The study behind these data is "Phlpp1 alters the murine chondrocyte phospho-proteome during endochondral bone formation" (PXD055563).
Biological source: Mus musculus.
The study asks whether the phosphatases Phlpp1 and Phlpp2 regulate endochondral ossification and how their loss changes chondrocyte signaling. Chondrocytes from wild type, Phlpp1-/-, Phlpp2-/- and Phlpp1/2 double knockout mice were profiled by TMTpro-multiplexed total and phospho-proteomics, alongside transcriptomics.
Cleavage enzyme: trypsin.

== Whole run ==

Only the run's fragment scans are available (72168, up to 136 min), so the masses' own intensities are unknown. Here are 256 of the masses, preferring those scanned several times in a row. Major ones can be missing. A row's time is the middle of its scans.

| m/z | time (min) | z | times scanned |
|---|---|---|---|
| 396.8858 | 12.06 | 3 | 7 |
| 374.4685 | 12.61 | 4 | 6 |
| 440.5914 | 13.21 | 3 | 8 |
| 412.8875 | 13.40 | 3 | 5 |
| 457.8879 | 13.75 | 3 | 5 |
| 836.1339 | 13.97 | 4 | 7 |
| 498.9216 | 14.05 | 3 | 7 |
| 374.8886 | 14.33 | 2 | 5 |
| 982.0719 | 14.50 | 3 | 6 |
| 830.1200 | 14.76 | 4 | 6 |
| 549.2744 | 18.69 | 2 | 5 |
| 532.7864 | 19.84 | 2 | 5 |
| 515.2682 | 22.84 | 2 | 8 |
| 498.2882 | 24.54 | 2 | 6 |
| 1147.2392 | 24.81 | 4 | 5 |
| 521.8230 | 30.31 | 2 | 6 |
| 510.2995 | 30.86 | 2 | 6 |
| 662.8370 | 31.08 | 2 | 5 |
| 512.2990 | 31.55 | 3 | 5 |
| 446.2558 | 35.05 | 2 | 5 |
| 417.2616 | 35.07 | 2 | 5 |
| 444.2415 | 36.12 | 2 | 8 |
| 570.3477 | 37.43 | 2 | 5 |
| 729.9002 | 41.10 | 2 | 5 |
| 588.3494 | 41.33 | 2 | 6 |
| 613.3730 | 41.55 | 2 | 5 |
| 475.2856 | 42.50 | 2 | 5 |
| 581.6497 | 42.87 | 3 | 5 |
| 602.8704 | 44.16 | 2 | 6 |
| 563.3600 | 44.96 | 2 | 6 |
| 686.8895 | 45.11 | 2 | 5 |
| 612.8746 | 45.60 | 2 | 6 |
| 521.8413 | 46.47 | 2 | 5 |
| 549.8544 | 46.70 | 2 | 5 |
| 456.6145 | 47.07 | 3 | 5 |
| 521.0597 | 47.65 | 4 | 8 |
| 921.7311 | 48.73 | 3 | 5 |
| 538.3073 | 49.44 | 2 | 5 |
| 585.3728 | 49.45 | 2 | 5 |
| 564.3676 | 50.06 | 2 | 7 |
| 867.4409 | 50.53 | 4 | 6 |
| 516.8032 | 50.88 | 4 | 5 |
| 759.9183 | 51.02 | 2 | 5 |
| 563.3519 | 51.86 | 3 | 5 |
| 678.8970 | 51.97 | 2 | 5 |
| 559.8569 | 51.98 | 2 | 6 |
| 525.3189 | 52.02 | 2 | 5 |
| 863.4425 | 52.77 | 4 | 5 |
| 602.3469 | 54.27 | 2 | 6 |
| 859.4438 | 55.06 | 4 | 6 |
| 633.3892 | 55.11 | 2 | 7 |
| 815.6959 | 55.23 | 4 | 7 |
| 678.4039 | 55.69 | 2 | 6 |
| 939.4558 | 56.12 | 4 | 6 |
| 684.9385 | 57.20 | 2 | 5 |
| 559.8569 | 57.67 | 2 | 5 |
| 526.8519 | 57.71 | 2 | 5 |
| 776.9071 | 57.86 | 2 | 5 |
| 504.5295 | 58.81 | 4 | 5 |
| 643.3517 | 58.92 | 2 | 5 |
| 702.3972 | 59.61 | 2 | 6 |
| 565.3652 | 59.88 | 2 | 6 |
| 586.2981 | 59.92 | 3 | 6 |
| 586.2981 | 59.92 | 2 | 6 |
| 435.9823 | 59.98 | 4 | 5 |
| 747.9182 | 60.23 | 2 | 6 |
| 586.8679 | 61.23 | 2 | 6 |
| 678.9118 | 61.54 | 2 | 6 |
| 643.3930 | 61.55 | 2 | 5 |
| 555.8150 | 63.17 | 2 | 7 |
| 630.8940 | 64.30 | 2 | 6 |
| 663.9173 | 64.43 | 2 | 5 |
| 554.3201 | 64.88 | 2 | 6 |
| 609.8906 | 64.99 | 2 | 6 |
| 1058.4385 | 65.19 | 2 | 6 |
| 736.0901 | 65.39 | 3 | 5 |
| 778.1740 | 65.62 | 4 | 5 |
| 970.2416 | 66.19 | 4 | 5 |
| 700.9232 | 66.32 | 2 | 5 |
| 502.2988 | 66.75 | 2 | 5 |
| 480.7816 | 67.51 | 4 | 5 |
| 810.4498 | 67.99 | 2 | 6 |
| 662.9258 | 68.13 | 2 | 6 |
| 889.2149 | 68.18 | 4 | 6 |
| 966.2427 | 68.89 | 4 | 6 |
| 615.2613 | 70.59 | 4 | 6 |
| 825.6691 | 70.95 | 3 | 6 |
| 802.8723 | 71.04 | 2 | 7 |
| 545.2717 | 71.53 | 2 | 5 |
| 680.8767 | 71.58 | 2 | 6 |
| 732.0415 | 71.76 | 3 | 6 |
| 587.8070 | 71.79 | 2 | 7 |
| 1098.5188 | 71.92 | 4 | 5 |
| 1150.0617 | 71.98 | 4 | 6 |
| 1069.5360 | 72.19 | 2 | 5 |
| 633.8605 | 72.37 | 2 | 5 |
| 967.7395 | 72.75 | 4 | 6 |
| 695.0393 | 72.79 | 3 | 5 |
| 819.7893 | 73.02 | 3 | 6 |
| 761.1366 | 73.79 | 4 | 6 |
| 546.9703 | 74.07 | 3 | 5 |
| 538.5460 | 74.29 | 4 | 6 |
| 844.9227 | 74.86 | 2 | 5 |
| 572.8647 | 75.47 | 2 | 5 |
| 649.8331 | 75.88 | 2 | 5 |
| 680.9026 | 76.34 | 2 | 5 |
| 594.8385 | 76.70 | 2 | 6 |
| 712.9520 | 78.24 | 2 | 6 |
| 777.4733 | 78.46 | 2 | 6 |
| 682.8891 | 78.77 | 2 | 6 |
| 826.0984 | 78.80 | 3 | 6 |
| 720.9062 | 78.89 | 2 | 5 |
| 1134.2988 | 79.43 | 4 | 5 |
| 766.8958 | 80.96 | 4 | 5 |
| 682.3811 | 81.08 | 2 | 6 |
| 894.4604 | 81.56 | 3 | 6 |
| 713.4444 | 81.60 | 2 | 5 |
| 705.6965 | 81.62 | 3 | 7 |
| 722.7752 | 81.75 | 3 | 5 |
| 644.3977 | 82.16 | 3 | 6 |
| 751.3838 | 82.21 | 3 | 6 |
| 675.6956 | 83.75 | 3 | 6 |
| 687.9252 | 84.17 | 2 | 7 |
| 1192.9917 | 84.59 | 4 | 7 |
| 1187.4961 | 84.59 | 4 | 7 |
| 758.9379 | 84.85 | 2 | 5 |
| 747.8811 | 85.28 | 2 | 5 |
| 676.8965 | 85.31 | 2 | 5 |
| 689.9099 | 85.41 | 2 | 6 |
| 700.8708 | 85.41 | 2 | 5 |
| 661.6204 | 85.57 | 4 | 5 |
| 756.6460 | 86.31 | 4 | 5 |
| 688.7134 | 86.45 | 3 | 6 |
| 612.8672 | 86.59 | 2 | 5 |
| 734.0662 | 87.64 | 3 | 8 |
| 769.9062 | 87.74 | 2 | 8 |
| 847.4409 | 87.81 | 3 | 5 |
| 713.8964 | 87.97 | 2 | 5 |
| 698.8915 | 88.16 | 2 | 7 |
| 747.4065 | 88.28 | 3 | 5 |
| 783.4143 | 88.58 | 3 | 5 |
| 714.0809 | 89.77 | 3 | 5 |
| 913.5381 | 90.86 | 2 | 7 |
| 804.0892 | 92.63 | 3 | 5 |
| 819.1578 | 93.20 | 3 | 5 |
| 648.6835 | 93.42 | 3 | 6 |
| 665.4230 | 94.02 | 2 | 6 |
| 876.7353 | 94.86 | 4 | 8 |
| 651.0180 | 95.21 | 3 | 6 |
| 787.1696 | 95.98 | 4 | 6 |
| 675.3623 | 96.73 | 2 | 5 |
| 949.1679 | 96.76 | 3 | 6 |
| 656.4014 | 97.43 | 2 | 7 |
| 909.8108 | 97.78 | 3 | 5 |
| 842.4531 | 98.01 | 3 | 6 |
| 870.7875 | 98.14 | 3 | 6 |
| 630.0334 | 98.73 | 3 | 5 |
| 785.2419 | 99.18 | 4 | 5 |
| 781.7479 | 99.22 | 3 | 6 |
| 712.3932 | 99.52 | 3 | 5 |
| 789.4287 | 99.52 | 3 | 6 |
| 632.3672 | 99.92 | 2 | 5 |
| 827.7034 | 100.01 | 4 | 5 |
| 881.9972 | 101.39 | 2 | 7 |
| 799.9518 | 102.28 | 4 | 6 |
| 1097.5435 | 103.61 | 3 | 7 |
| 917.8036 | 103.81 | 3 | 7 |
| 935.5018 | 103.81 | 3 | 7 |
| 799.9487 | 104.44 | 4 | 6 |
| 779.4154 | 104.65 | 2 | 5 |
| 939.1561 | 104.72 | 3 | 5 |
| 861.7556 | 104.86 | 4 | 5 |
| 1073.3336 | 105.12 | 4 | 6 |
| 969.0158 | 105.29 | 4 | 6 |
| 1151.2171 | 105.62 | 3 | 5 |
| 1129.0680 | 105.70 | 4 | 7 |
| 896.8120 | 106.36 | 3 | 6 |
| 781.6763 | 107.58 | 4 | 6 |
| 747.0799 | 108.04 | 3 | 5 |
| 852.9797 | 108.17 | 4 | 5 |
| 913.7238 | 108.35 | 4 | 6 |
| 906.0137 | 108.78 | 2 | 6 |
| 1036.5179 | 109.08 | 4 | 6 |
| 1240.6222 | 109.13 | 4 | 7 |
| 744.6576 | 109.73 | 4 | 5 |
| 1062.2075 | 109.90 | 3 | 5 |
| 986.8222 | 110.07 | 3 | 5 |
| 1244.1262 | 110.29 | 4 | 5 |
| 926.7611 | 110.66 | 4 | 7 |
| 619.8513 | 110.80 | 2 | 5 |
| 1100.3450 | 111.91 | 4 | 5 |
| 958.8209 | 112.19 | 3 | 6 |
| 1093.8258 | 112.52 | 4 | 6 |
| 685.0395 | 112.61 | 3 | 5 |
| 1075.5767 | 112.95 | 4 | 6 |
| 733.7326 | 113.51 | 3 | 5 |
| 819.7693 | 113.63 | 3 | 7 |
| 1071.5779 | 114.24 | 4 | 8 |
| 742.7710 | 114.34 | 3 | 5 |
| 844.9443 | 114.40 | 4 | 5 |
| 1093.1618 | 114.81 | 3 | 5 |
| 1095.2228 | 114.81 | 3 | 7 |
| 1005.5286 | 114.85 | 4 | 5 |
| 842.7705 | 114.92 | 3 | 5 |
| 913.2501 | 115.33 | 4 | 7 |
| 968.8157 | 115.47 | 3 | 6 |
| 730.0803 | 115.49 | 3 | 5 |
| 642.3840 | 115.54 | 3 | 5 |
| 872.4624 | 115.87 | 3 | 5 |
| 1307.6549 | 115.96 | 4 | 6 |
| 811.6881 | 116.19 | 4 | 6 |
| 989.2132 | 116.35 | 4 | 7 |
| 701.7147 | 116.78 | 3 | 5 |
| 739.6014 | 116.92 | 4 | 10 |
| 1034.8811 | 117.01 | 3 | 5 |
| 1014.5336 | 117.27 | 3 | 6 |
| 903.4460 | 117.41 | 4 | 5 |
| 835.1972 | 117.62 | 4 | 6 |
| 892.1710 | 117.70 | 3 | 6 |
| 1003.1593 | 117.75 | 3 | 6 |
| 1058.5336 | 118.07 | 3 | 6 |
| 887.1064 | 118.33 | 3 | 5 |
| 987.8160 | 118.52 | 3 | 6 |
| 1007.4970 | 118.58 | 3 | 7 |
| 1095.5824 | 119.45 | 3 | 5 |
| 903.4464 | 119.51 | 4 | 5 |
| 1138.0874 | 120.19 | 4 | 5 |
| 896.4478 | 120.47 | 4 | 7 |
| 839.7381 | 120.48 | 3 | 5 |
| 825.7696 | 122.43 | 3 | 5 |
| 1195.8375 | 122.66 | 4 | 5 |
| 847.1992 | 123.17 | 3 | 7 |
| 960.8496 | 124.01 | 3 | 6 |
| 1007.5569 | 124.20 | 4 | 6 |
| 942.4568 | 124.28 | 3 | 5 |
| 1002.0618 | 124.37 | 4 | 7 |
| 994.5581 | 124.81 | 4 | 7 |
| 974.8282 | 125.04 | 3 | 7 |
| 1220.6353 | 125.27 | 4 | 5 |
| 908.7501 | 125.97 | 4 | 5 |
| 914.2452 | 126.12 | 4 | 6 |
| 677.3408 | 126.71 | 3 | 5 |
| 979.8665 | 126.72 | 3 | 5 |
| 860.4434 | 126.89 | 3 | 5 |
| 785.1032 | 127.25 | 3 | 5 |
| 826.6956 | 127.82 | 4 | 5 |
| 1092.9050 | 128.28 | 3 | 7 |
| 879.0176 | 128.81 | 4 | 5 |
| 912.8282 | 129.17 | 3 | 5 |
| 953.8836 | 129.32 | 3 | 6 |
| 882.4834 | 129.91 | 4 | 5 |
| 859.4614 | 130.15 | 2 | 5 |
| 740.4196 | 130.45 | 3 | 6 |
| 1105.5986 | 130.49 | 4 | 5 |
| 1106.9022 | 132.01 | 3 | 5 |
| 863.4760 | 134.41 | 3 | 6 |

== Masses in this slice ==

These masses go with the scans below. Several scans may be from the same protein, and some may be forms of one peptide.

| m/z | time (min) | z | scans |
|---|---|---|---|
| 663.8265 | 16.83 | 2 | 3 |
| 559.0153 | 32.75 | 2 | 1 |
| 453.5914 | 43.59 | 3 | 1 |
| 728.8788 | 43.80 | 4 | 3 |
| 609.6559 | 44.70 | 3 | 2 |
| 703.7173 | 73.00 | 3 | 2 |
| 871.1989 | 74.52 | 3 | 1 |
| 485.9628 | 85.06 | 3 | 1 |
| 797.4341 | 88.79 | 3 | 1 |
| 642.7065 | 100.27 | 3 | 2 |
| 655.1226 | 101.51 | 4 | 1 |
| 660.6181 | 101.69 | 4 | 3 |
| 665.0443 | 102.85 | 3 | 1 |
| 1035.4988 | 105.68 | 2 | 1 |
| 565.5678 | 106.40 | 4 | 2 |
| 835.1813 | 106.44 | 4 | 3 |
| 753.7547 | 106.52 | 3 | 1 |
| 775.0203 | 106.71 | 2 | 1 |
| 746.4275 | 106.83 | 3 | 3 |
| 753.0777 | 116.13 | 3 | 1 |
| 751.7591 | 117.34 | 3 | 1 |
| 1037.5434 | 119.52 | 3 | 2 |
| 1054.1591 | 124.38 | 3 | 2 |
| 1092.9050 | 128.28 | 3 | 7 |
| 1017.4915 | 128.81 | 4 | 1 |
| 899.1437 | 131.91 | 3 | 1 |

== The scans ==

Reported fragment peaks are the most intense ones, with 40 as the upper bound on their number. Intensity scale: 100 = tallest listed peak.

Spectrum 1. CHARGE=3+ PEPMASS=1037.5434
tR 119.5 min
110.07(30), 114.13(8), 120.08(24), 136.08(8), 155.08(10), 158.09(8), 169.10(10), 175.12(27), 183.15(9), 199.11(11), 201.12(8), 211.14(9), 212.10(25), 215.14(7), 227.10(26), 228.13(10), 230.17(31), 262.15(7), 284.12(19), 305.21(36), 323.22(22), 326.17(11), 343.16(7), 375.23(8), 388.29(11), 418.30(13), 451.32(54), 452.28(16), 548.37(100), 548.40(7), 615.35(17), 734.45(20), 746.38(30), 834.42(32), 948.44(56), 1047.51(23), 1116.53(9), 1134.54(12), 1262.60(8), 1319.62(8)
Peak annotations: 451.32 -> y1; 548.37 -> y2; 734.45 -> y3; 452.28 -> b1; 615.35 -> b2; 746.38 -> b3; 948.44 -> b5; 1047.51 -> b6; 1134.54 -> b7; 1262.60 -> b9; 1319.62 -> b10; 1116.53 -> b7-18; 199.11 -> int PE-28; 201.12 -> int TV; 227.10 -> int PE; 228.13 -> int VGA; 326.17 -> int PEV; 120.08 -> imm. F; 136.08 -> imm. Y; 305.21 -> tag ion
Top hit: [TMTpro]-FYMSDVSAGGATVFPEVGASVWPK[TMTpro]
Assignment confidence: probable, 90%

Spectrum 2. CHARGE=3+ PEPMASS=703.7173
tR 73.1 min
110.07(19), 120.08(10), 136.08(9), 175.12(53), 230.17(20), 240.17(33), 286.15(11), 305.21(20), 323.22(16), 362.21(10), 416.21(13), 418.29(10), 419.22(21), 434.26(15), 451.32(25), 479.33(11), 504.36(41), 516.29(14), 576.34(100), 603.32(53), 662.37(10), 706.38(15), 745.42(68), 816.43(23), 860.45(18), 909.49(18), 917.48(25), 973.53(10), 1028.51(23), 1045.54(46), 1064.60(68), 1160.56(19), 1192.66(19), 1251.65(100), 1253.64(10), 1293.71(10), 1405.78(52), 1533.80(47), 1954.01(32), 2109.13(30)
Peak annotations: 175.12 -> y1; 516.29 -> y5; 603.32 -> y6; 816.43 -> y8; 917.48 -> y9; 1045.54 -> y10; 1160.56 -> y11; 1533.80 -> y14; 576.34 -> b2; 362.21 -> b3(2+); 1064.60 -> b6; 1192.66 -> b7; 1293.71 -> b8; 286.15 -> y2-17; 1028.51 -> y10-17; 706.38 -> b3-17; 2109.13 -> precursor; 120.08 -> imm. F; 305.21 -> tag ion
Top hit: [TMTpro]-RN[Deamidated]FILDQTNVSAAAQR
Assignment confidence: confident, 99%

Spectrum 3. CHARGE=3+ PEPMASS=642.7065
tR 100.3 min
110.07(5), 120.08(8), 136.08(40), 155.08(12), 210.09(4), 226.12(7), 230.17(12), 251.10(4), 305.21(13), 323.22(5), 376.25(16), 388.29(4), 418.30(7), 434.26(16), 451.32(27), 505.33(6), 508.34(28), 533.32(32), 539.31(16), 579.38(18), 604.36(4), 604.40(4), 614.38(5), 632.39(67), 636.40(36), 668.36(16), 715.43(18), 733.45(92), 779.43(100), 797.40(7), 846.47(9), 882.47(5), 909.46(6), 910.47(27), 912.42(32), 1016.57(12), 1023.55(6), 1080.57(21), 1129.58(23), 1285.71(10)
Peak annotations: 451.32 -> y1; 508.34 -> y2; 579.38 -> y3; 636.40 -> y4; 733.45 -> y5; 434.26 -> b1; 533.32 -> b2; 632.39 -> b3; 779.43 -> b4; 910.47 -> b5; 1023.55 -> b6; 1080.57 -> b7; 614.38 -> b3-18; 715.43 -> b4-64; 846.47 -> b5-64; 1016.57 -> b7-64; 505.33 -> a2; 604.40 -> a3; 882.47 -> a5; 155.08 -> int PG; 226.12 -> int PGA; 305.21 -> tag ion
Top hit: [TMTpro]-EVVM[Oxidation]MIGLPGAGK[TMTpro]
Assignment confidence: confident, 98%

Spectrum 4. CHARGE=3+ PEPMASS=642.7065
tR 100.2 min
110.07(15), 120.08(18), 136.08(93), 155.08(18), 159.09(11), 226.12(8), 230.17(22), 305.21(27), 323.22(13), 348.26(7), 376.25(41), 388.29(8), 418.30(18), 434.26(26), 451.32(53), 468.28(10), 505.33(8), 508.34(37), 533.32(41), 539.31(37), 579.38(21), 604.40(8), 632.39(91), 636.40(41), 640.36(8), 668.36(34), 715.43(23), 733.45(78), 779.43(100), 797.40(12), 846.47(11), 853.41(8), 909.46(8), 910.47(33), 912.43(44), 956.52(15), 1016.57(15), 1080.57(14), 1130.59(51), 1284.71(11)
Same precursor as scan 3 and at about the same time. Shared peaks include that scan's b4, b5, b7, y1, y2, y3, y4 and y5.
Peak annotations: 451.32 -> y1; 508.34 -> y2; 579.38 -> y3; 636.40 -> y4; 733.45 -> y5; 434.26 -> b1; 533.32 -> b2; 632.39 -> b3; 779.43 -> b4; 910.47 -> b5; 1080.57 -> b7; 715.43 -> b4-64; 846.47 -> b5-64; 1016.57 -> b7-64; 505.33 -> a2; 604.40 -> a3; 155.08 -> int PG; 226.12 -> int PGA; 305.21 -> tag ion
Top hit: [TMTpro]-EVVM[Oxidation]MIGLPGAGK[TMTpro]
Assignment confidence: confident, 98%

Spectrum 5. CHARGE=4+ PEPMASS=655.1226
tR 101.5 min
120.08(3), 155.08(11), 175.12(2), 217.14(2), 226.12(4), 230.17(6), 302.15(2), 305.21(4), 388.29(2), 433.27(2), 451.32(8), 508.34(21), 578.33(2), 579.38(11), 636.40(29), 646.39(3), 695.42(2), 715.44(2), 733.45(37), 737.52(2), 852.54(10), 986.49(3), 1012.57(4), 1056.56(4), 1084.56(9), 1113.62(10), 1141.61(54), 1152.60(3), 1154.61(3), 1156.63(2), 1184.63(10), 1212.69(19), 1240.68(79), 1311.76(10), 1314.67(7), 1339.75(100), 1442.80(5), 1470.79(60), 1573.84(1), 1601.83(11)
Against scan 3, the neutral mass is about 691.36 Da heavier. The peaks in common include scan 3's y1, y2, y3, y4 and y5. Moved by the same mass: scan 3's b4 to 1470.79 (b7 here), b5 to 1601.83 (b8 here).
Peak annotations: 451.32 -> y1; 508.34 -> y2; 579.38 -> y3; 636.40 -> y4; 733.45 -> y5; 737.52 -> b1; 852.54 -> b2; 1012.57 -> b3; 1141.61 -> b4; 1240.68 -> b5; 1339.75 -> b6; 1470.79 -> b7; 1601.83 -> b8; 1113.62 -> a4; 1212.69 -> a5; 1311.76 -> a6; 1442.80 -> a7; 1573.84 -> a8; 155.08 -> int PG; 226.12 -> int PGA; 302.15 -> int MIG; 305.21 -> tag ion
Top hit: [TMTpro]-K[TMTpro]DC[Carbamidomethyl]EVVMMIGLPGAGK[TMTpro]
Assignment confidence: confident, 99%

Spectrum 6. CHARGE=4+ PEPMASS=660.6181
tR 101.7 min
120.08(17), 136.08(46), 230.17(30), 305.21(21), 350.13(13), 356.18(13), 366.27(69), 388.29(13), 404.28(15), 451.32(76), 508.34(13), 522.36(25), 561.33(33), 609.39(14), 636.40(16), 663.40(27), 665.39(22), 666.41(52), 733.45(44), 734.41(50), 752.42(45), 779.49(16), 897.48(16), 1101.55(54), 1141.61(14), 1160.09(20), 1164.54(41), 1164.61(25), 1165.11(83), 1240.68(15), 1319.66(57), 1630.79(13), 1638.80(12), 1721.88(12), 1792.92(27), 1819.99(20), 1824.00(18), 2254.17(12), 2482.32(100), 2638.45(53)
Peak annotations: none made
Top hit: no confident match

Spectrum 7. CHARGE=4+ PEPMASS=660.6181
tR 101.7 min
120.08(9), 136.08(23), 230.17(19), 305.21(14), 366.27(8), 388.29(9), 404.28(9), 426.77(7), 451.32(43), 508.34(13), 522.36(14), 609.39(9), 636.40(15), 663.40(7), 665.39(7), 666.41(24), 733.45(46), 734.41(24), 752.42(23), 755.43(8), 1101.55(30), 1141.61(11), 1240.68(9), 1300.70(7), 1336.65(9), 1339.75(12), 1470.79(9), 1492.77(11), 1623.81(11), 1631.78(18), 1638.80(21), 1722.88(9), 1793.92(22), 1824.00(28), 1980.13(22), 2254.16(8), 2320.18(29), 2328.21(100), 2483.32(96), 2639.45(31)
Peak annotations: none made
Top hit: no peptide assigned

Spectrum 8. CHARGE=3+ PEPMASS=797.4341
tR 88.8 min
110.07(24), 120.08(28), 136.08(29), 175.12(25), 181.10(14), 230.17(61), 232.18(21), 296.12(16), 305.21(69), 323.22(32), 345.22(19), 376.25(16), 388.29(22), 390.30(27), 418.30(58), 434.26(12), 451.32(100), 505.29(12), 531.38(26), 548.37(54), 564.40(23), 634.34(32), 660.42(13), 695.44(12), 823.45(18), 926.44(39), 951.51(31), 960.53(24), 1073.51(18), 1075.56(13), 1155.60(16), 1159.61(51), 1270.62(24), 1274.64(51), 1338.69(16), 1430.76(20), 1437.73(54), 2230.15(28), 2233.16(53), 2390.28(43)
Peak annotations: 451.32 -> y1; 564.40 -> y2; 695.44 -> y3; 1430.76 -> y9; 418.30 -> b1; 531.38 -> b2; 660.42 -> b3; 960.53 -> b6; 1075.56 -> b7; 390.30 -> a1; 2390.28 -> precursor; 136.08 -> imm. Y; 305.21 -> tag ion
Top hit: [TMTpro]-LLENADDREATYMLK[TMTpro]
Assignment confidence: confident, 99%

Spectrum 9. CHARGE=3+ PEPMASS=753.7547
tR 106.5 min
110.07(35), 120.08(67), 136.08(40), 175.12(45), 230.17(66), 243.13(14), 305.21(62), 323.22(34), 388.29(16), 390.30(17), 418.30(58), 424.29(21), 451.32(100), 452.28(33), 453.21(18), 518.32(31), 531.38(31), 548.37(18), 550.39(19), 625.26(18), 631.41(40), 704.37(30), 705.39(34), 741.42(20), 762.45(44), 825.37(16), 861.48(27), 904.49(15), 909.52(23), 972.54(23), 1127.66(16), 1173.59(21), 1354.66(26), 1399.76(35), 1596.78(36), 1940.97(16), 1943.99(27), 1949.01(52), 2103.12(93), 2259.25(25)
Peak annotations: 451.32 -> y1; 550.39 -> y2; 1127.66 -> y7; 904.49 -> y13(2+); 452.28 -> b1; 704.37 -> b3; 1596.78 -> b11; 424.29 -> a1; 2259.25 -> precursor; 110.07 -> imm. H; 120.08 -> imm. F; 305.21 -> tag ion
Top hit: [TMTpro]-FHDIISDAEIEIVK[TMTpro] plus a sodium ion in place of a proton (+21.982 Da), site not determined
Assignment confidence: possible, 40%

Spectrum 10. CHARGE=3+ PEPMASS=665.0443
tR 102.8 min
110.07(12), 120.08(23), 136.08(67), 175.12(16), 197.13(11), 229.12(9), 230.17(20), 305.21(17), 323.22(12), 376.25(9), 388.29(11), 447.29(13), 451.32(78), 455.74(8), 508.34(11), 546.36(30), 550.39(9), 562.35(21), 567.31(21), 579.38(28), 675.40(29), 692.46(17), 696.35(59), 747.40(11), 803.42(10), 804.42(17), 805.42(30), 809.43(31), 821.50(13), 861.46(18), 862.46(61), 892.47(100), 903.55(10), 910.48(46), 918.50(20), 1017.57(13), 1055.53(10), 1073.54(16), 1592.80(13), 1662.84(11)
Peak annotations: 451.32 -> y1; 579.38 -> y2; 692.46 -> y3; 821.50 -> y4; 567.31 -> b2; 696.35 -> b3; 809.43 -> b4; 910.48 -> b5; 1073.54 -> b6; 562.35 -> y2-17; 892.47 -> b5-18; 1055.53 -> b6-18; 229.12 -> int VE; 120.08 -> imm. F; 136.08 -> imm. Y; 305.21 -> tag ion
Top hit: [TMTpro]-FDEITYVELQK[TMTpro]
Assignment confidence: confident, 99%

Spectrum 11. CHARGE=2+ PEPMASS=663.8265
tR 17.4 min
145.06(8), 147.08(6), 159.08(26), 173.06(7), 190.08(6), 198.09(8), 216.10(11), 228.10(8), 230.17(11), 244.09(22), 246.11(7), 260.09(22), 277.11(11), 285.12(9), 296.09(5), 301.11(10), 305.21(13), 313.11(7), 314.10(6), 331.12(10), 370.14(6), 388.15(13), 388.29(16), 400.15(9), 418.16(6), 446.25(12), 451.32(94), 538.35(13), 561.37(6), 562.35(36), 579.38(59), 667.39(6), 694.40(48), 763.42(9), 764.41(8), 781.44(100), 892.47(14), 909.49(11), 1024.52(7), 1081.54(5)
Peak annotations: 451.32 -> y1; 579.38 -> y2; 694.40 -> y3; 781.44 -> y4; 909.49 -> y5; 1024.52 -> y6; 1081.54 -> y7; 159.08 -> b2; 246.11 -> b3; 418.16 -> b5; 561.37 -> y2-18; 562.35 -> y2-17; 763.42 -> y4-18; 764.41 -> y4-17; 892.47 -> y5-17; 446.25 -> y5-18(2+); 228.10 -> b3-18; 285.12 -> b4-18; 400.15 -> b5-18; 145.06 -> int SG; 173.06 -> int GD; 198.09 -> int QS-18; 216.10 -> int QS; 244.09 -> int DQ; 260.09 -> int SGD; 301.11 -> int GDQ; 313.11 -> int DQS-18; 331.12 -> int DQS; 388.15 -> int SGDQ; 305.21 -> tag ion
Top hit: SASGDQSDQK[TMTpro]
Assignment confidence: confident, 99%

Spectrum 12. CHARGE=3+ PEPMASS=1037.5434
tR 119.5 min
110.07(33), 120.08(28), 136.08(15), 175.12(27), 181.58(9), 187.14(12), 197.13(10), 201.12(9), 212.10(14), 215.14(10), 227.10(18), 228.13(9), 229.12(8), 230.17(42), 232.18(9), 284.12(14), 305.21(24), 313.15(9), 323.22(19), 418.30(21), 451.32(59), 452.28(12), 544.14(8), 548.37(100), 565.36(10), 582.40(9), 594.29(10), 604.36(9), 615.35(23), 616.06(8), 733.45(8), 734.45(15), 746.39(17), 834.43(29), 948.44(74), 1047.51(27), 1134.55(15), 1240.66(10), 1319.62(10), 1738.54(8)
Same precursor as scan 1 and at about the same time. Shared peaks include scan 1's b3, b5, b6, b7, b10, y1, y2 and y3.
Peak annotations: 451.32 -> y1; 548.37 -> y2; 734.45 -> y3; 452.28 -> b1; 615.35 -> b2; 746.39 -> b3; 948.44 -> b5; 1047.51 -> b6; 1134.55 -> b7; 1319.62 -> b10; 201.12 -> int TV; 227.10 -> int PE; 228.13 -> int VGA; 229.12 -> int EV; 120.08 -> imm. F; 136.08 -> imm. Y; 305.21 -> tag ion
Top hit: [TMTpro]-FYMSDVSAGGATVFPEVGASVWPK[TMTpro]
Assignment confidence: probable, 90%

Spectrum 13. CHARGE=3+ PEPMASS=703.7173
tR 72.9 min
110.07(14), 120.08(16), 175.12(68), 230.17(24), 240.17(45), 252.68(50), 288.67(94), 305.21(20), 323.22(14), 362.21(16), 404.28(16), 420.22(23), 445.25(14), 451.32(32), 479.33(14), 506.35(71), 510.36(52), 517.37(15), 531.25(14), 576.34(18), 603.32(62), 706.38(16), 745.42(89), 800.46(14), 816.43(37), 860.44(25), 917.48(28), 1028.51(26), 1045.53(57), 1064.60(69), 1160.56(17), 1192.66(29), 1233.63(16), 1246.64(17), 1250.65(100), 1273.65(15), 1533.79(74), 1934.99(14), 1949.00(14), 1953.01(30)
Same precursor as scan 2 and at about the same time. The peaks in common include scan 2's b7, y1, y6, y8, y9, y10, y11 and y14.
Peak annotations: 175.12 -> y1; 445.25 -> y4; 603.32 -> y6; 816.43 -> y8; 917.48 -> y9; 1045.53 -> y10; 1160.56 -> y11; 1273.65 -> y12; 1533.79 -> y14; 576.34 -> b2; 288.67 -> b2(2+); 362.21 -> b3(2+); 1064.60 -> b6; 1192.66 -> b7; 1028.51 -> y10-17; 706.38 -> b3-17; 120.08 -> imm. F; 305.21 -> tag ion
Top hit: [TMTpro]-RN[Deamidated]FILDQTNVSAAAQR
Assignment confidence: confident, 99%

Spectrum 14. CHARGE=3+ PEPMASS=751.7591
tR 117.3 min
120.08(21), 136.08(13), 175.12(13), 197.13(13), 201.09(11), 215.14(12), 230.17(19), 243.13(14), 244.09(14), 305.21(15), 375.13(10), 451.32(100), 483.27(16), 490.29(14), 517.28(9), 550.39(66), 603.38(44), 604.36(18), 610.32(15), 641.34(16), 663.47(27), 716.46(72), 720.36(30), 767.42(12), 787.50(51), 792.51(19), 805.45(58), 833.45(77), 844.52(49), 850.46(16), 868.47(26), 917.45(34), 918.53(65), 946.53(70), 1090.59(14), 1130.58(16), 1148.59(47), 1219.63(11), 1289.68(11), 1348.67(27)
Peak annotations: 451.32 -> y1; 550.39 -> y2; 663.47 -> y3; 792.51 -> y4; 720.36 -> b3; 833.45 -> b4; 946.53 -> b5; 517.28 -> b6(2+); 1148.59 -> b7; 1219.63 -> b8; 610.32 -> b8(2+); 1348.67 -> b9; 1130.58 -> b7-18; 805.45 -> a4; 918.53 -> a5; 201.09 -> int AE; 215.14 -> int EI-28; 243.13 -> int EI; 120.08 -> imm. F; 305.21 -> tag ion
Top hit: [TMTpro]-FH[Oxidation]DIISDAEIEIVK[TMTpro]
Assignment confidence: likely, 70%

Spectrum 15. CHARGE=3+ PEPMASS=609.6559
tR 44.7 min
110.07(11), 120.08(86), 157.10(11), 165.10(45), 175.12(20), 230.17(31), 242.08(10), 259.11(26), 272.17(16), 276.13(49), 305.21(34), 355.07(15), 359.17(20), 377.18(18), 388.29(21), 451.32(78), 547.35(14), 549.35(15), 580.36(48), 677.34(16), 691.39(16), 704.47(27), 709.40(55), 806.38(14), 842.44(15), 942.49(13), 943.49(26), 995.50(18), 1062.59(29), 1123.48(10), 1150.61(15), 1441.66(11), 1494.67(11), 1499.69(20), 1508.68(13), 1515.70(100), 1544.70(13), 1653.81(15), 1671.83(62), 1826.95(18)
Peak annotations: 175.12 -> y1; 272.17 -> y2; 704.47 -> y3; 1150.61 -> y6; 677.34 -> b3; 806.38 -> b4; 1123.48 -> b6; 1826.95 -> precursor; 305.21 -> tag ion
Top hit: [TMTpro]-QEDEW[Oxidation]DK[TMTpro]PR
Assignment confidence: possible, 40%

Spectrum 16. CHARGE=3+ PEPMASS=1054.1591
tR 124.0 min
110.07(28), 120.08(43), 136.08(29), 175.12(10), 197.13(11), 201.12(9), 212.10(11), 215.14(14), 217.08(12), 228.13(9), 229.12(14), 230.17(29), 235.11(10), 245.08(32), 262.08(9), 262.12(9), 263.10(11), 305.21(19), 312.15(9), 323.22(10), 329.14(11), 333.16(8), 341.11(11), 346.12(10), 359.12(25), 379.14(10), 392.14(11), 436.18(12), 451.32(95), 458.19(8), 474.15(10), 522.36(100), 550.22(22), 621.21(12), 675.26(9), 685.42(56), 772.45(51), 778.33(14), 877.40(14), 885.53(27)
Peak annotations: 451.32 -> y1; 522.36 -> y2; 685.42 -> y3; 772.45 -> y4; 885.53 -> y5; 263.10 -> b2; 392.14 -> b3; 621.21 -> b5; 235.11 -> a2; 197.13 -> int IT-18; 201.12 -> int LS; 215.14 -> int IT; 217.08 -> int TD; 229.12 -> int EV; 245.08 -> int DE; 262.08 -> int TC[Carbamidomethyl]; 262.12 -> int NF; 329.14 -> int NDV; 333.16 -> int FAN; 341.11 -> int DEN-18; 346.12 -> int ETD; 359.12 -> int DEN; 379.14 -> int C[Carbamidomethyl]FA; 458.19 -> int ENDV; 474.15 -> int DEND; 120.08 -> imm. F; 136.08 -> imm. Y; 305.21 -> tag ion
Top hit: FDENDVITC[Carbamidomethyl]FANFETDEVELSYAK[TMTpro]
Assignment confidence: probable, 90%

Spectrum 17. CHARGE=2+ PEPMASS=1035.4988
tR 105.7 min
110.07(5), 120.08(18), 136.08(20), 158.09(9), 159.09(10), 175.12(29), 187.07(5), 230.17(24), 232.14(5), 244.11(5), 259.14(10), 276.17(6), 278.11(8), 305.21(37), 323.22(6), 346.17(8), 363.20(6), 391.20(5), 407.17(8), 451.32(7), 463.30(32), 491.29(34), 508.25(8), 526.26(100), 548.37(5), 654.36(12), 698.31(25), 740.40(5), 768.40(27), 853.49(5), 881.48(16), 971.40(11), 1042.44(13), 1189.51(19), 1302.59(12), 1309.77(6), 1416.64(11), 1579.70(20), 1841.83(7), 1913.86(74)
Peak annotations: 175.12 -> y1; 276.17 -> y2; 363.20 -> y3; 526.26 -> y4; 698.31 -> y6; 971.40 -> y9; 1042.44 -> y10; 1189.51 -> y11; 1302.59 -> y12; 1416.64 -> y13; 1579.70 -> y14; 491.29 -> b1; 654.36 -> b2; 768.40 -> b3; 881.48 -> b4; 158.09 -> y1-17; 259.14 -> y2-17; 346.17 -> y3-17; 508.25 -> y4-18; 463.30 -> a1; 740.40 -> a3; 853.49 -> a4; 187.07 -> int GE; 278.11 -> int YN; 391.20 -> int YNL; 120.08 -> imm. F; 136.08 -> imm. Y; 159.09 -> imm. W; 305.21 -> tag ion
Top hit: [TMTpro]-WYNLFASGEGDYSTR
Assignment confidence: confident, 99%

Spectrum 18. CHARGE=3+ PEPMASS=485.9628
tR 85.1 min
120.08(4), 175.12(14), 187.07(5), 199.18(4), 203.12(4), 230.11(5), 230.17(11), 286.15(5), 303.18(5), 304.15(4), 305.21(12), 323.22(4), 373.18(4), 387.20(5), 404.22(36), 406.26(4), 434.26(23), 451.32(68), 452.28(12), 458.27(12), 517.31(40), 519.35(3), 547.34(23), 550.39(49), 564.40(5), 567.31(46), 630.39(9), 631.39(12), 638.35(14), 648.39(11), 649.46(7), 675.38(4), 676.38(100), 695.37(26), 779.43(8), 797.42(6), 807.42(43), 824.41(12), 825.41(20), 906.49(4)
Peak annotations: 451.32 -> y1; 550.39 -> y2; 649.46 -> y3; 434.26 -> b1; 547.34 -> b2; 676.38 -> b3; 807.42 -> b4; 906.49 -> b5; 406.26 -> a1; 519.35 -> a2; 648.39 -> a3; 779.43 -> a4; 305.21 -> tag ion
Top hit: [TMTpro]-ELEMVVK[TMTpro]
Assignment confidence: confident, 99%

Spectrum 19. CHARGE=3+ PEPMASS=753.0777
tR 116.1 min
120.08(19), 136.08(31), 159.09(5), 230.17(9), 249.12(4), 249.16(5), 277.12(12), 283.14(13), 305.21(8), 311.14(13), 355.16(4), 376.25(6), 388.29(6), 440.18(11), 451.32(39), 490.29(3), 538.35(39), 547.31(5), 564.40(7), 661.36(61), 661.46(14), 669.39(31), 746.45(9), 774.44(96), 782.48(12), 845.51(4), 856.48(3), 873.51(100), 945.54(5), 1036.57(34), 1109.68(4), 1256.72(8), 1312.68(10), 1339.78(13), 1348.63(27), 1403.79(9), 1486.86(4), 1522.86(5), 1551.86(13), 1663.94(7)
Peak annotations: 451.32 -> y1; 538.35 -> y2; 669.39 -> y3; 782.48 -> y4; 945.54 -> y5; 376.25 -> b1; 490.29 -> b2; 547.31 -> b3; 661.36 -> b4; 774.44 -> b5; 873.51 -> b6; 1036.57 -> b7; 1312.68 -> b9; 856.48 -> b6-17; 746.45 -> a5; 845.51 -> a6; 249.12 -> int FE-28; 277.12 -> int FE; 283.14 -> int YF-28; 311.14 -> int YF; 440.18 -> int YFE; 120.08 -> imm. F; 136.08 -> imm. Y; 305.21 -> tag ion
Top hit: [TMTpro]-ANGNLVYFEYIMSK[TMTpro]
Assignment confidence: confident, 99%

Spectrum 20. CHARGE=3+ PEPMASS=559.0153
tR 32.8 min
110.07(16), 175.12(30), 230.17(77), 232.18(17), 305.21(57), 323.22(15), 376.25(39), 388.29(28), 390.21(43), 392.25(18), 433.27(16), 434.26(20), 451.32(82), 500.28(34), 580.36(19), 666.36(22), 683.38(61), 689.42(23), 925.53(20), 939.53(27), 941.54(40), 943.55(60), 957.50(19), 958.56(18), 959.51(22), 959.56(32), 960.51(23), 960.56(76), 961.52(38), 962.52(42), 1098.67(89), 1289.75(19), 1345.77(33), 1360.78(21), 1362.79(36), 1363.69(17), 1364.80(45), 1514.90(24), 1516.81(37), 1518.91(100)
Peak annotations: 451.32 -> y1; 433.27 -> b1; 305.21 -> tag ion
Top hit: [TMTpro]-QNTGSK[TMTpro]K[TMTpro]
Assignment confidence: probable, 90%

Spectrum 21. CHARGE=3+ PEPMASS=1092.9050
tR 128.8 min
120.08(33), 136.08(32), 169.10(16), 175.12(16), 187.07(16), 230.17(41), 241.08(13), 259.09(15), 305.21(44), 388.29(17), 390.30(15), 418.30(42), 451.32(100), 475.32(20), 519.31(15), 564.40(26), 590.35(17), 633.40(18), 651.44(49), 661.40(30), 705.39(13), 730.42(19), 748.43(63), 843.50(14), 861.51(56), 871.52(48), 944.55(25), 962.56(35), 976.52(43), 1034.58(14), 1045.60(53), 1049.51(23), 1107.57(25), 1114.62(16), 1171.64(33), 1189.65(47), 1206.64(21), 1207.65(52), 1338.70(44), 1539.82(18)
Peak annotations: 451.32 -> y1; 564.40 -> y2; 651.44 -> y3; 871.52 -> y5; 1034.58 -> y6; 418.30 -> b1; 475.32 -> b2; 661.40 -> b3; 748.43 -> b4; 861.51 -> b5; 962.56 -> b6; 1207.65 -> b9; 1338.70 -> b10; 730.42 -> b4-18; 843.50 -> b5-18; 944.55 -> b6-18; 1045.60 -> b7-18; 1189.65 -> b9-18; 390.30 -> a1; 633.40 -> a3; 187.07 -> int GE; 241.08 -> int EE-18; 259.09 -> int EE; 120.08 -> imm. F; 136.08 -> imm. Y; 305.21 -> tag ion
Top hit: [TMTpro]-IGWSLTTSGMLLGEEEFSYGYSLK[TMTpro]
Assignment confidence: confident, 99%

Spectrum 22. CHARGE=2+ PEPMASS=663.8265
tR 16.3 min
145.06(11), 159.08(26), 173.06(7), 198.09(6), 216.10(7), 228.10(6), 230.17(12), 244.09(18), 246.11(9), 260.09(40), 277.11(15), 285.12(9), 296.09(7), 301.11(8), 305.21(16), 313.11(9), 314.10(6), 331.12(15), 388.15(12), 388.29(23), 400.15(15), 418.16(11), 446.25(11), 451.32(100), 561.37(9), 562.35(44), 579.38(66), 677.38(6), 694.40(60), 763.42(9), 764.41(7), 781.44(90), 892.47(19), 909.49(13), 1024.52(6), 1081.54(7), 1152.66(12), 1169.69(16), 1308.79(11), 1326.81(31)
Same precursor as scan 11. Recurring here: that scan's b5, y1, y2, y3, y4, y5, y6 and y7.
Peak annotations: 451.32 -> y1; 579.38 -> y2; 694.40 -> y3; 781.44 -> y4; 909.49 -> y5; 1024.52 -> y6; 1081.54 -> y7; 159.08 -> b2; 246.11 -> b3; 418.16 -> b5; 561.37 -> y2-18; 562.35 -> y2-17; 677.38 -> y3-17; 763.42 -> y4-18; 764.41 -> y4-17; 892.47 -> y5-17; 446.25 -> y5-18(2+); 228.10 -> b3-18; 285.12 -> b4-18; 400.15 -> b5-18; 145.06 -> int SG; 173.06 -> int GD; 198.09 -> int QS-18; 216.10 -> int QS; 244.09 -> int DQ; 260.09 -> int SGD; 301.11 -> int GDQ; 313.11 -> int DQS-18; 331.12 -> int DQS; 388.15 -> int SGDQ; 305.21 -> tag ion
Top hit: SASGDQSDQK[TMTpro]
Assignment confidence: confident, 99%

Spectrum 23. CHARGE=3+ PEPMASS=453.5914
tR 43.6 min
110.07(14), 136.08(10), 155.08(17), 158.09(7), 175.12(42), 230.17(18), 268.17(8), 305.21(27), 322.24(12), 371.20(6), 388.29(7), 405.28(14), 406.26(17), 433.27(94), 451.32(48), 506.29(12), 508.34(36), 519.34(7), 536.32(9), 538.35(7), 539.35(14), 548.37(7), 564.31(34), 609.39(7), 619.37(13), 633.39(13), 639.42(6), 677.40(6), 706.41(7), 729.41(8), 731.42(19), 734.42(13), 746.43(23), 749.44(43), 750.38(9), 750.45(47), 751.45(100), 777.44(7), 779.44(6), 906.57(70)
Peak annotations: 451.32 -> y1; 508.34 -> y2; 609.39 -> y3; 433.27 -> b1; 564.31 -> b2; 750.38 -> b4; 706.41 -> y4-18; 777.44 -> y5-18; 405.28 -> a1; 536.32 -> a2; 305.21 -> tag ion
Top hit: [TMTpro]-QMADTGK[TMTpro]
Assignment confidence: confident, 99%

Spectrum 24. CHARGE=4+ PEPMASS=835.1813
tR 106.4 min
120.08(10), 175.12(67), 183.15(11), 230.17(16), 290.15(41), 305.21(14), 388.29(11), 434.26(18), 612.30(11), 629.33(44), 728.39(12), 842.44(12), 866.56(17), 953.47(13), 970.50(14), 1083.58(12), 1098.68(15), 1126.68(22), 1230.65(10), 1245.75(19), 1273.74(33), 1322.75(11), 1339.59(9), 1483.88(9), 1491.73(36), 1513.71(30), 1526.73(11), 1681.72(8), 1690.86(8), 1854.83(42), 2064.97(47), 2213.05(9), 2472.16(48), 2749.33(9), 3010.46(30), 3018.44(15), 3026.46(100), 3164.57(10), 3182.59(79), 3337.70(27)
Peak annotations: 175.12 -> y1; 290.15 -> y2; 629.33 -> y5; 728.39 -> y6; 842.44 -> y7; 970.50 -> y8; 1083.58 -> y9; 1230.65 -> y10; 1491.73 -> y12; 1854.83 -> y15; 2064.97 -> y17; 2472.16 -> y20; 434.26 -> b1; 866.56 -> b2; 1126.68 -> b4; 1273.74 -> b5; 1483.88 -> b7; 612.30 -> y5-17; 953.47 -> y8-17; 1098.68 -> a4; 1245.75 -> a5; 3337.70 -> precursor; 120.08 -> imm. F; 305.21 -> tag ion
Top hit: [TMTpro]-EK[TMTpro]PYFPIPEDC[Carbamidomethyl]TFIQNVPLEDR with a sodium ion in place of a proton (+21.982 Da); the site is not settled
Assignment confidence: probable, 90%

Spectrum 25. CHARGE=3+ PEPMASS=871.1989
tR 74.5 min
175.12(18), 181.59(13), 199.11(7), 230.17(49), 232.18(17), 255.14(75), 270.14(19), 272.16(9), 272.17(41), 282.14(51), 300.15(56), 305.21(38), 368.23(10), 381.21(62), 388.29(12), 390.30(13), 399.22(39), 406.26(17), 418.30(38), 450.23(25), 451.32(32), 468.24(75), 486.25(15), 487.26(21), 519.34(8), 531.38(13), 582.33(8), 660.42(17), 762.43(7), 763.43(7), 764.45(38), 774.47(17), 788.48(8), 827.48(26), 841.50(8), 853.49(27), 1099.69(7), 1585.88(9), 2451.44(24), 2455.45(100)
Peak annotations: 451.32 -> y1; 1099.69 -> y4; 418.30 -> b1; 531.38 -> b2; 660.42 -> b3; 788.48 -> b4; 390.30 -> a1; 305.21 -> tag ion
Top hit: [TMTpro]-LLEQYK[TMTpro]EESK[TMTpro]K[TMTpro]
Assignment confidence: probable, 90%

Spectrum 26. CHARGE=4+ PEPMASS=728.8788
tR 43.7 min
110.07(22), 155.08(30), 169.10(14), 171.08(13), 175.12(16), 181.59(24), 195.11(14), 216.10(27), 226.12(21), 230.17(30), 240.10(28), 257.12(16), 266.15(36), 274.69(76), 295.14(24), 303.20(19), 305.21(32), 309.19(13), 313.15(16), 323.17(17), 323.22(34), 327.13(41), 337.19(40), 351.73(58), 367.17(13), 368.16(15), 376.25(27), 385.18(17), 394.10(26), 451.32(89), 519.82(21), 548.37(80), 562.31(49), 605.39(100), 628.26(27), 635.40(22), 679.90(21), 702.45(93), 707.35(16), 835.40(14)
Peak annotations: 451.32 -> y1; 548.37 -> y2; 274.69 -> y2(2+); 605.39 -> y3; 303.20 -> y3(2+); 702.45 -> y4; 351.73 -> y4(2+); 519.82 -> y8(2+); 216.10 -> b3; 313.15 -> b4; 295.14 -> b4-18; 155.08 -> int PG; 169.10 -> int PA; 195.11 -> int PP; 226.12 -> int PQ; 257.12 -> int QQ; 266.15 -> int PPA; 323.17 -> int PPQ; 337.19 -> int PPAA; 385.18 -> int QQQ; 707.35 -> int PPQQQQ; 305.21 -> tag ion
Top hit: GGTPPQQQQQQQQQPGASPPAAPGPK[TMTpro]
Assignment confidence: probable, 90%

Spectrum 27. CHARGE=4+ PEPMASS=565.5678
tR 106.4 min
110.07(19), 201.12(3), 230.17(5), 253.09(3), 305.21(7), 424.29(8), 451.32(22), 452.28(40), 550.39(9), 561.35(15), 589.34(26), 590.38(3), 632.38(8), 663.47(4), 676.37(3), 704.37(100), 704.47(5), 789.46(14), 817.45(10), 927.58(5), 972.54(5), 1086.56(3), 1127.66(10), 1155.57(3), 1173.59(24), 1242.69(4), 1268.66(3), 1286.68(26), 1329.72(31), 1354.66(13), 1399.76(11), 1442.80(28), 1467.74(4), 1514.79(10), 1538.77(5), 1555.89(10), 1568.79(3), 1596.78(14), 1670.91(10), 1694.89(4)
Peak annotations: 451.32 -> y1; 550.39 -> y2; 663.47 -> y3; 1127.66 -> y7; 1242.69 -> y8; 1329.72 -> y9; 1442.80 -> y10; 1555.89 -> y11; 1670.91 -> y12; 452.28 -> b1; 589.34 -> b2; 704.37 -> b3; 817.45 -> b4; 1354.66 -> b9; 1467.74 -> b10; 1596.78 -> b11; 424.29 -> a1; 561.35 -> a2; 676.37 -> a3; 789.46 -> a4; 1568.79 -> a11; 201.12 -> int IS; 253.09 -> int HD; 110.07 -> imm. H; 305.21 -> tag ion
Top hit: [TMTpro]-FHDIISDAEIEIVK[TMTpro] with a sodium ion in place of a proton (+21.982 Da) (unlocalised)
Assignment confidence: probable, 90%

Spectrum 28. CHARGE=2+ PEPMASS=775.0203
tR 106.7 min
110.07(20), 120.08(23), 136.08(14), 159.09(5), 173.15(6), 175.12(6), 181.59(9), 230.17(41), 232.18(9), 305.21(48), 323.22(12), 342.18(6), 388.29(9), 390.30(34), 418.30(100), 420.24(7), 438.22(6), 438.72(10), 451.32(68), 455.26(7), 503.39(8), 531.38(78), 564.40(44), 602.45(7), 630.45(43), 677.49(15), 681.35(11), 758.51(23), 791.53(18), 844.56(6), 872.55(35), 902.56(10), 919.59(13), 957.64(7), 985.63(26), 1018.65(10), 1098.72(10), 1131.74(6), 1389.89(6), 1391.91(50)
Peak annotations: 451.32 -> y1; 564.40 -> y2; 677.49 -> y3; 791.53 -> y4; 919.59 -> y5; 1018.65 -> y6; 1131.74 -> y7; 418.30 -> b1; 531.38 -> b2; 630.45 -> b3; 758.51 -> b4; 872.55 -> b5; 985.63 -> b6; 1098.72 -> b7; 902.56 -> y5-17; 390.30 -> a1; 503.39 -> a2; 602.45 -> a3; 844.56 -> a5; 957.64 -> a6; 342.18 -> int VQN; 455.26 -> int LVQN; 305.21 -> tag ion
Top hit: [TMTpro]-LLVQNILK[TMTpro]
Assignment confidence: confident, 99%

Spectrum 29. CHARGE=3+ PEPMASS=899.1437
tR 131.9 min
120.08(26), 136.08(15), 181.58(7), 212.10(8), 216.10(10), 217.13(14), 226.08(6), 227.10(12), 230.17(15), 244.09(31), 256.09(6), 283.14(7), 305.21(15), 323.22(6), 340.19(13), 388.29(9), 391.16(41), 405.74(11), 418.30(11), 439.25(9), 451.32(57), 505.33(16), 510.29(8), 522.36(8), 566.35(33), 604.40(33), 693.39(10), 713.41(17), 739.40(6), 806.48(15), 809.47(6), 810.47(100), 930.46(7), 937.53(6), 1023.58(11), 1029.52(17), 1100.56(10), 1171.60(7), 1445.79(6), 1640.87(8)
Peak annotations: 451.32 -> y1; 566.35 -> y2; 713.41 -> y3; 810.47 -> y4; 405.74 -> y4(2+); 244.09 -> b2; 391.16 -> b3; 930.46 -> b8; 1029.52 -> b9; 1100.56 -> b10; 1171.60 -> b11; 226.08 -> b2-18; 216.10 -> a2; 227.10 -> int PE; 340.19 -> int PEL; 439.25 -> int PELV; 510.29 -> int PELVA; 120.08 -> imm. F; 305.21 -> tag ion
Top hit: NEFLSPELVAAASAVADSLPFDK[TMTpro]
Assignment confidence: probable, 90%

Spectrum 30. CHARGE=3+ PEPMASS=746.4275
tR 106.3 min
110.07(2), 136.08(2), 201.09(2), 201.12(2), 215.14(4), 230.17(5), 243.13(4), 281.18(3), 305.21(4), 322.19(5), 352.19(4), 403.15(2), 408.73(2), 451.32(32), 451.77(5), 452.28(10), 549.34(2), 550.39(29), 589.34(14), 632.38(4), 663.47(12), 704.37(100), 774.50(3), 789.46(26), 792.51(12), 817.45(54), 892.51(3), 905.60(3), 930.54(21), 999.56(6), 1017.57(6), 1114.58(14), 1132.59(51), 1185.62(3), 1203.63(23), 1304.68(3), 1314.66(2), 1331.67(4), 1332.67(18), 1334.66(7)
Compared with scan 27, this peptide measures about 21.98 Da lighter. The peaks in common include scan 27's b1, b2, b3, b4, y1, y2 and y3. Shifted by that mass: that scan's b9 to 1332.67.
Peak annotations: 451.32 -> y1; 550.39 -> y2; 663.47 -> y3; 792.51 -> y4; 905.60 -> y5; 452.28 -> b1; 589.34 -> b2; 704.37 -> b3; 817.45 -> b4; 930.54 -> b5; 1017.57 -> b6; 1132.59 -> b7; 1203.63 -> b8; 1332.67 -> b9; 774.50 -> y4-18; 999.56 -> b6-18; 1114.58 -> b7-18; 1185.62 -> b8-18; 1314.66 -> b9-18; 789.46 -> a4; 1304.68 -> a9; 201.09 -> int AE; 201.12 -> int IS; 215.14 -> int EI-28; 243.13 -> int EI; 403.15 -> int SDAE; 110.07 -> imm. H; 305.21 -> tag ion
Top hit: [TMTpro]-FHDIISDAEIEIVK[TMTpro]
Assignment confidence: confident, 99%

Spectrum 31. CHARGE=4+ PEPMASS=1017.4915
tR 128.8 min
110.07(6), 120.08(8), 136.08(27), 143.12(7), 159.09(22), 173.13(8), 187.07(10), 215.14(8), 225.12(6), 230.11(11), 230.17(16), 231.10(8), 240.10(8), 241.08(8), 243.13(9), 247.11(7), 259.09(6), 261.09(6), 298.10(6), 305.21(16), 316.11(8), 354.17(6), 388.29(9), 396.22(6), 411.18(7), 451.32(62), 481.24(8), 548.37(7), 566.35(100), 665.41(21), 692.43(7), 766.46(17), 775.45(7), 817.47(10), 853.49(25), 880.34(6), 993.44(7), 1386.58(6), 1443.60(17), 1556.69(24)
Peak annotations: 451.32 -> y1; 566.35 -> y2; 665.41 -> y3; 766.46 -> y4; 853.49 -> y5; 1443.60 -> b12; 1556.69 -> b13; 143.12 -> a2; 187.07 -> int AD; 215.14 -> int LT; 225.12 -> int EL-18; 230.11 -> int TQ; 231.10 -> int TE; 241.08 -> int EE-18; 243.13 -> int EL; 259.09 -> int EE; 261.09 -> int ME; 298.10 -> int EAD-18; 316.11 -> int EAD; 481.24 -> int HTEL; 110.07 -> imm. H; 136.08 -> imm. Y; 159.09 -> imm. W; 305.21 -> tag ion
Top hit: VAYTEADYYHTELWMEQALTQLEEGELSTVDK[TMTpro]
Assignment confidence: possible, 60%

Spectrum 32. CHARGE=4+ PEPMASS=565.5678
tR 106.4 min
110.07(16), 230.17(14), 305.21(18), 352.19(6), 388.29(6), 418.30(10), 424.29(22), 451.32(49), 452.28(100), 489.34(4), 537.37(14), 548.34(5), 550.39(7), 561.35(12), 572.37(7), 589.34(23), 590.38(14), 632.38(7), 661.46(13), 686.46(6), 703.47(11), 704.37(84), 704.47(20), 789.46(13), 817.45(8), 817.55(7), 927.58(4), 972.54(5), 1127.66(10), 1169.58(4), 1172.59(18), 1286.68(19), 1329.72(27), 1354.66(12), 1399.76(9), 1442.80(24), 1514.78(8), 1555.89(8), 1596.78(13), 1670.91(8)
Same precursor as scan 27 and at about the same time. Recurring here: that scan's b11, y1, y2, y7, y9, y10, y11 and y12.
Peak annotations: 451.32 -> y1; 550.39 -> y2; 1127.66 -> y7; 1329.72 -> y9; 1442.80 -> y10; 1555.89 -> y11; 1670.91 -> y12; 452.28 -> b1; 589.34 -> b2; 704.37 -> b3; 817.45 -> b4; 1354.66 -> b9; 1596.78 -> b11; 424.29 -> a1; 561.35 -> a2; 789.46 -> a4; 110.07 -> imm. H; 305.21 -> tag ion
Top hit: [TMTpro]-FHDIISDAEIEIVK[TMTpro] with a sodium ion in place of a proton (+21.982 Da); the site is not settled
Assignment confidence: probable, 90%

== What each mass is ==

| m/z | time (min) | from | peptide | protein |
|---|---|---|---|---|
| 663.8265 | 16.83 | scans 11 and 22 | SASGDQSDQK[TMTpro] | P4ha1 |
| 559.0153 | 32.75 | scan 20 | [TMTpro]-QNTGSK[TMTpro]K[TMTpro] | Hnrnpu |
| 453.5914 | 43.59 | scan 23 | [TMTpro]-QMADTGK[TMTpro] | Hnrnpu |
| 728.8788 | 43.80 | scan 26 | GGTPPQQQQQQQQQPGASPPAAPGPK[TMTpro] | Gls |
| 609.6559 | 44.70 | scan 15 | [TMTpro]-QEDEW[Oxidation]DK[TMTpro]PR (only a guess) | P4ha1, if the peptide is right |
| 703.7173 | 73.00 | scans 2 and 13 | [TMTpro]-RN[Deamidated]FILDQTNVSAAAQR | Hnrnpu |
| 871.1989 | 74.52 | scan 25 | [TMTpro]-LLEQYK[TMTpro]EESK[TMTpro]K[TMTpro] | Hnrnpu |
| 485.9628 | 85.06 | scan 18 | [TMTpro]-ELEMVVK[TMTpro] | Ngef |
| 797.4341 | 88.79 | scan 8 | [TMTpro]-LLENADDREATYMLK[TMTpro] | Ngef |
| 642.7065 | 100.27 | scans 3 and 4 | [TMTpro]-EVVM[Oxidation]MIGLPGAGK[TMTpro] | Hnrnpu |
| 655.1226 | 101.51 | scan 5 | [TMTpro]-K[TMTpro]DC[Carbamidomethyl]EVVMMIGLPGAGK[TMTpro] | Hnrnpu |
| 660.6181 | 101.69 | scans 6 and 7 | not assigned | - |
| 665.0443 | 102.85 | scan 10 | [TMTpro]-FDEITYVELQK[TMTpro] | Hnrnpu |
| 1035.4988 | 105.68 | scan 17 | [TMTpro]-WYNLFASGEGDYSTR | P4ha1 |
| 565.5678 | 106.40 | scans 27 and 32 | [TMTpro]-FHDIISDAEIEIVK[TMTpro] with a sodium ion in place of a proton (+21.982 Da); the site is not settled | P4ha1 |
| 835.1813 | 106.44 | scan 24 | [TMTpro]-EK[TMTpro]PYFPIPEDC[Carbamidomethyl]TFIQNVPLEDR and a sodium ion in place of a proton (+21.982 Da), position not fixed by the fragments | Hnrnpu |
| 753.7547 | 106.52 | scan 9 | [TMTpro]-FHDIISDAEIEIVK[TMTpro], carrying a sodium ion in place of a proton (+21.982 Da) at an undetermined site (only a guess) | P4ha1, if the peptide is right |
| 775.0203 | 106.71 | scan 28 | [TMTpro]-LLVQNILK[TMTpro] | Ngef |
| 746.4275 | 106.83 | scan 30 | [TMTpro]-FHDIISDAEIEIVK[TMTpro] | P4ha1 |
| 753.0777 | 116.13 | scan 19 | [TMTpro]-ANGNLVYFEYIMSK[TMTpro] | P4ha1 |
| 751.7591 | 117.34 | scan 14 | [TMTpro]-FH[Oxidation]DIISDAEIEIVK[TMTpro] (uncertain) | P4ha1, if the peptide is right |
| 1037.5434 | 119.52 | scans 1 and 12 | [TMTpro]-FYMSDVSAGGATVFPEVGASVWPK[TMTpro] | P4ha1 |
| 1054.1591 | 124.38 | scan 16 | FDENDVITC[Carbamidomethyl]FANFETDEVELSYAK[TMTpro] | Hnrnpu |
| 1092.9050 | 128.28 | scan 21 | [TMTpro]-IGWSLTTSGMLLGEEEFSYGYSLK[TMTpro] | Hnrnpu |
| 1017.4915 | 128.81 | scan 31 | VAYTEADYYHTELWMEQALTQLEEGELSTVDK[TMTpro] (uncertain) | P4ha1, if the peptide is right |
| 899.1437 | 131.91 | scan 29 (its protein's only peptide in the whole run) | NEFLSPELVAAASAVADSLPFDK[TMTpro] | Mrps31 (rests on one peptide) |

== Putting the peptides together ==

- Scans 1, 11, 12, 17, 19, 22, 27, 30 and 32: 5 peptides of Prolyl 4-hydroxylase subunit alpha-1 (P4ha1, Q60715). These scans cover residues 241-254, 261-270, 340-353, 455-478 and 485-499 of its 534 residues. Scans 9, 14, 15 and 31 may belong here too.
- Scans 2, 3, 4, 5, 10, 13, 16, 20, 21, 23, 24 and 25: 10 peptides of Heterogeneous nuclear ribonucleoprotein U (Hnrnpu, Q8VEK3). These scans cover residues 337-360, 376-399, 439-460, 471-486, 521-527, 551-566, 625-635, 641-651 and 659-665 of its 800 residues.
- Scans 8, 18 and 28: 3 peptides of Ephexin-1 (Ngef, Q8CHT1). These scans cover residues 421-428, 446-452 and 568-582 of its 710 residues.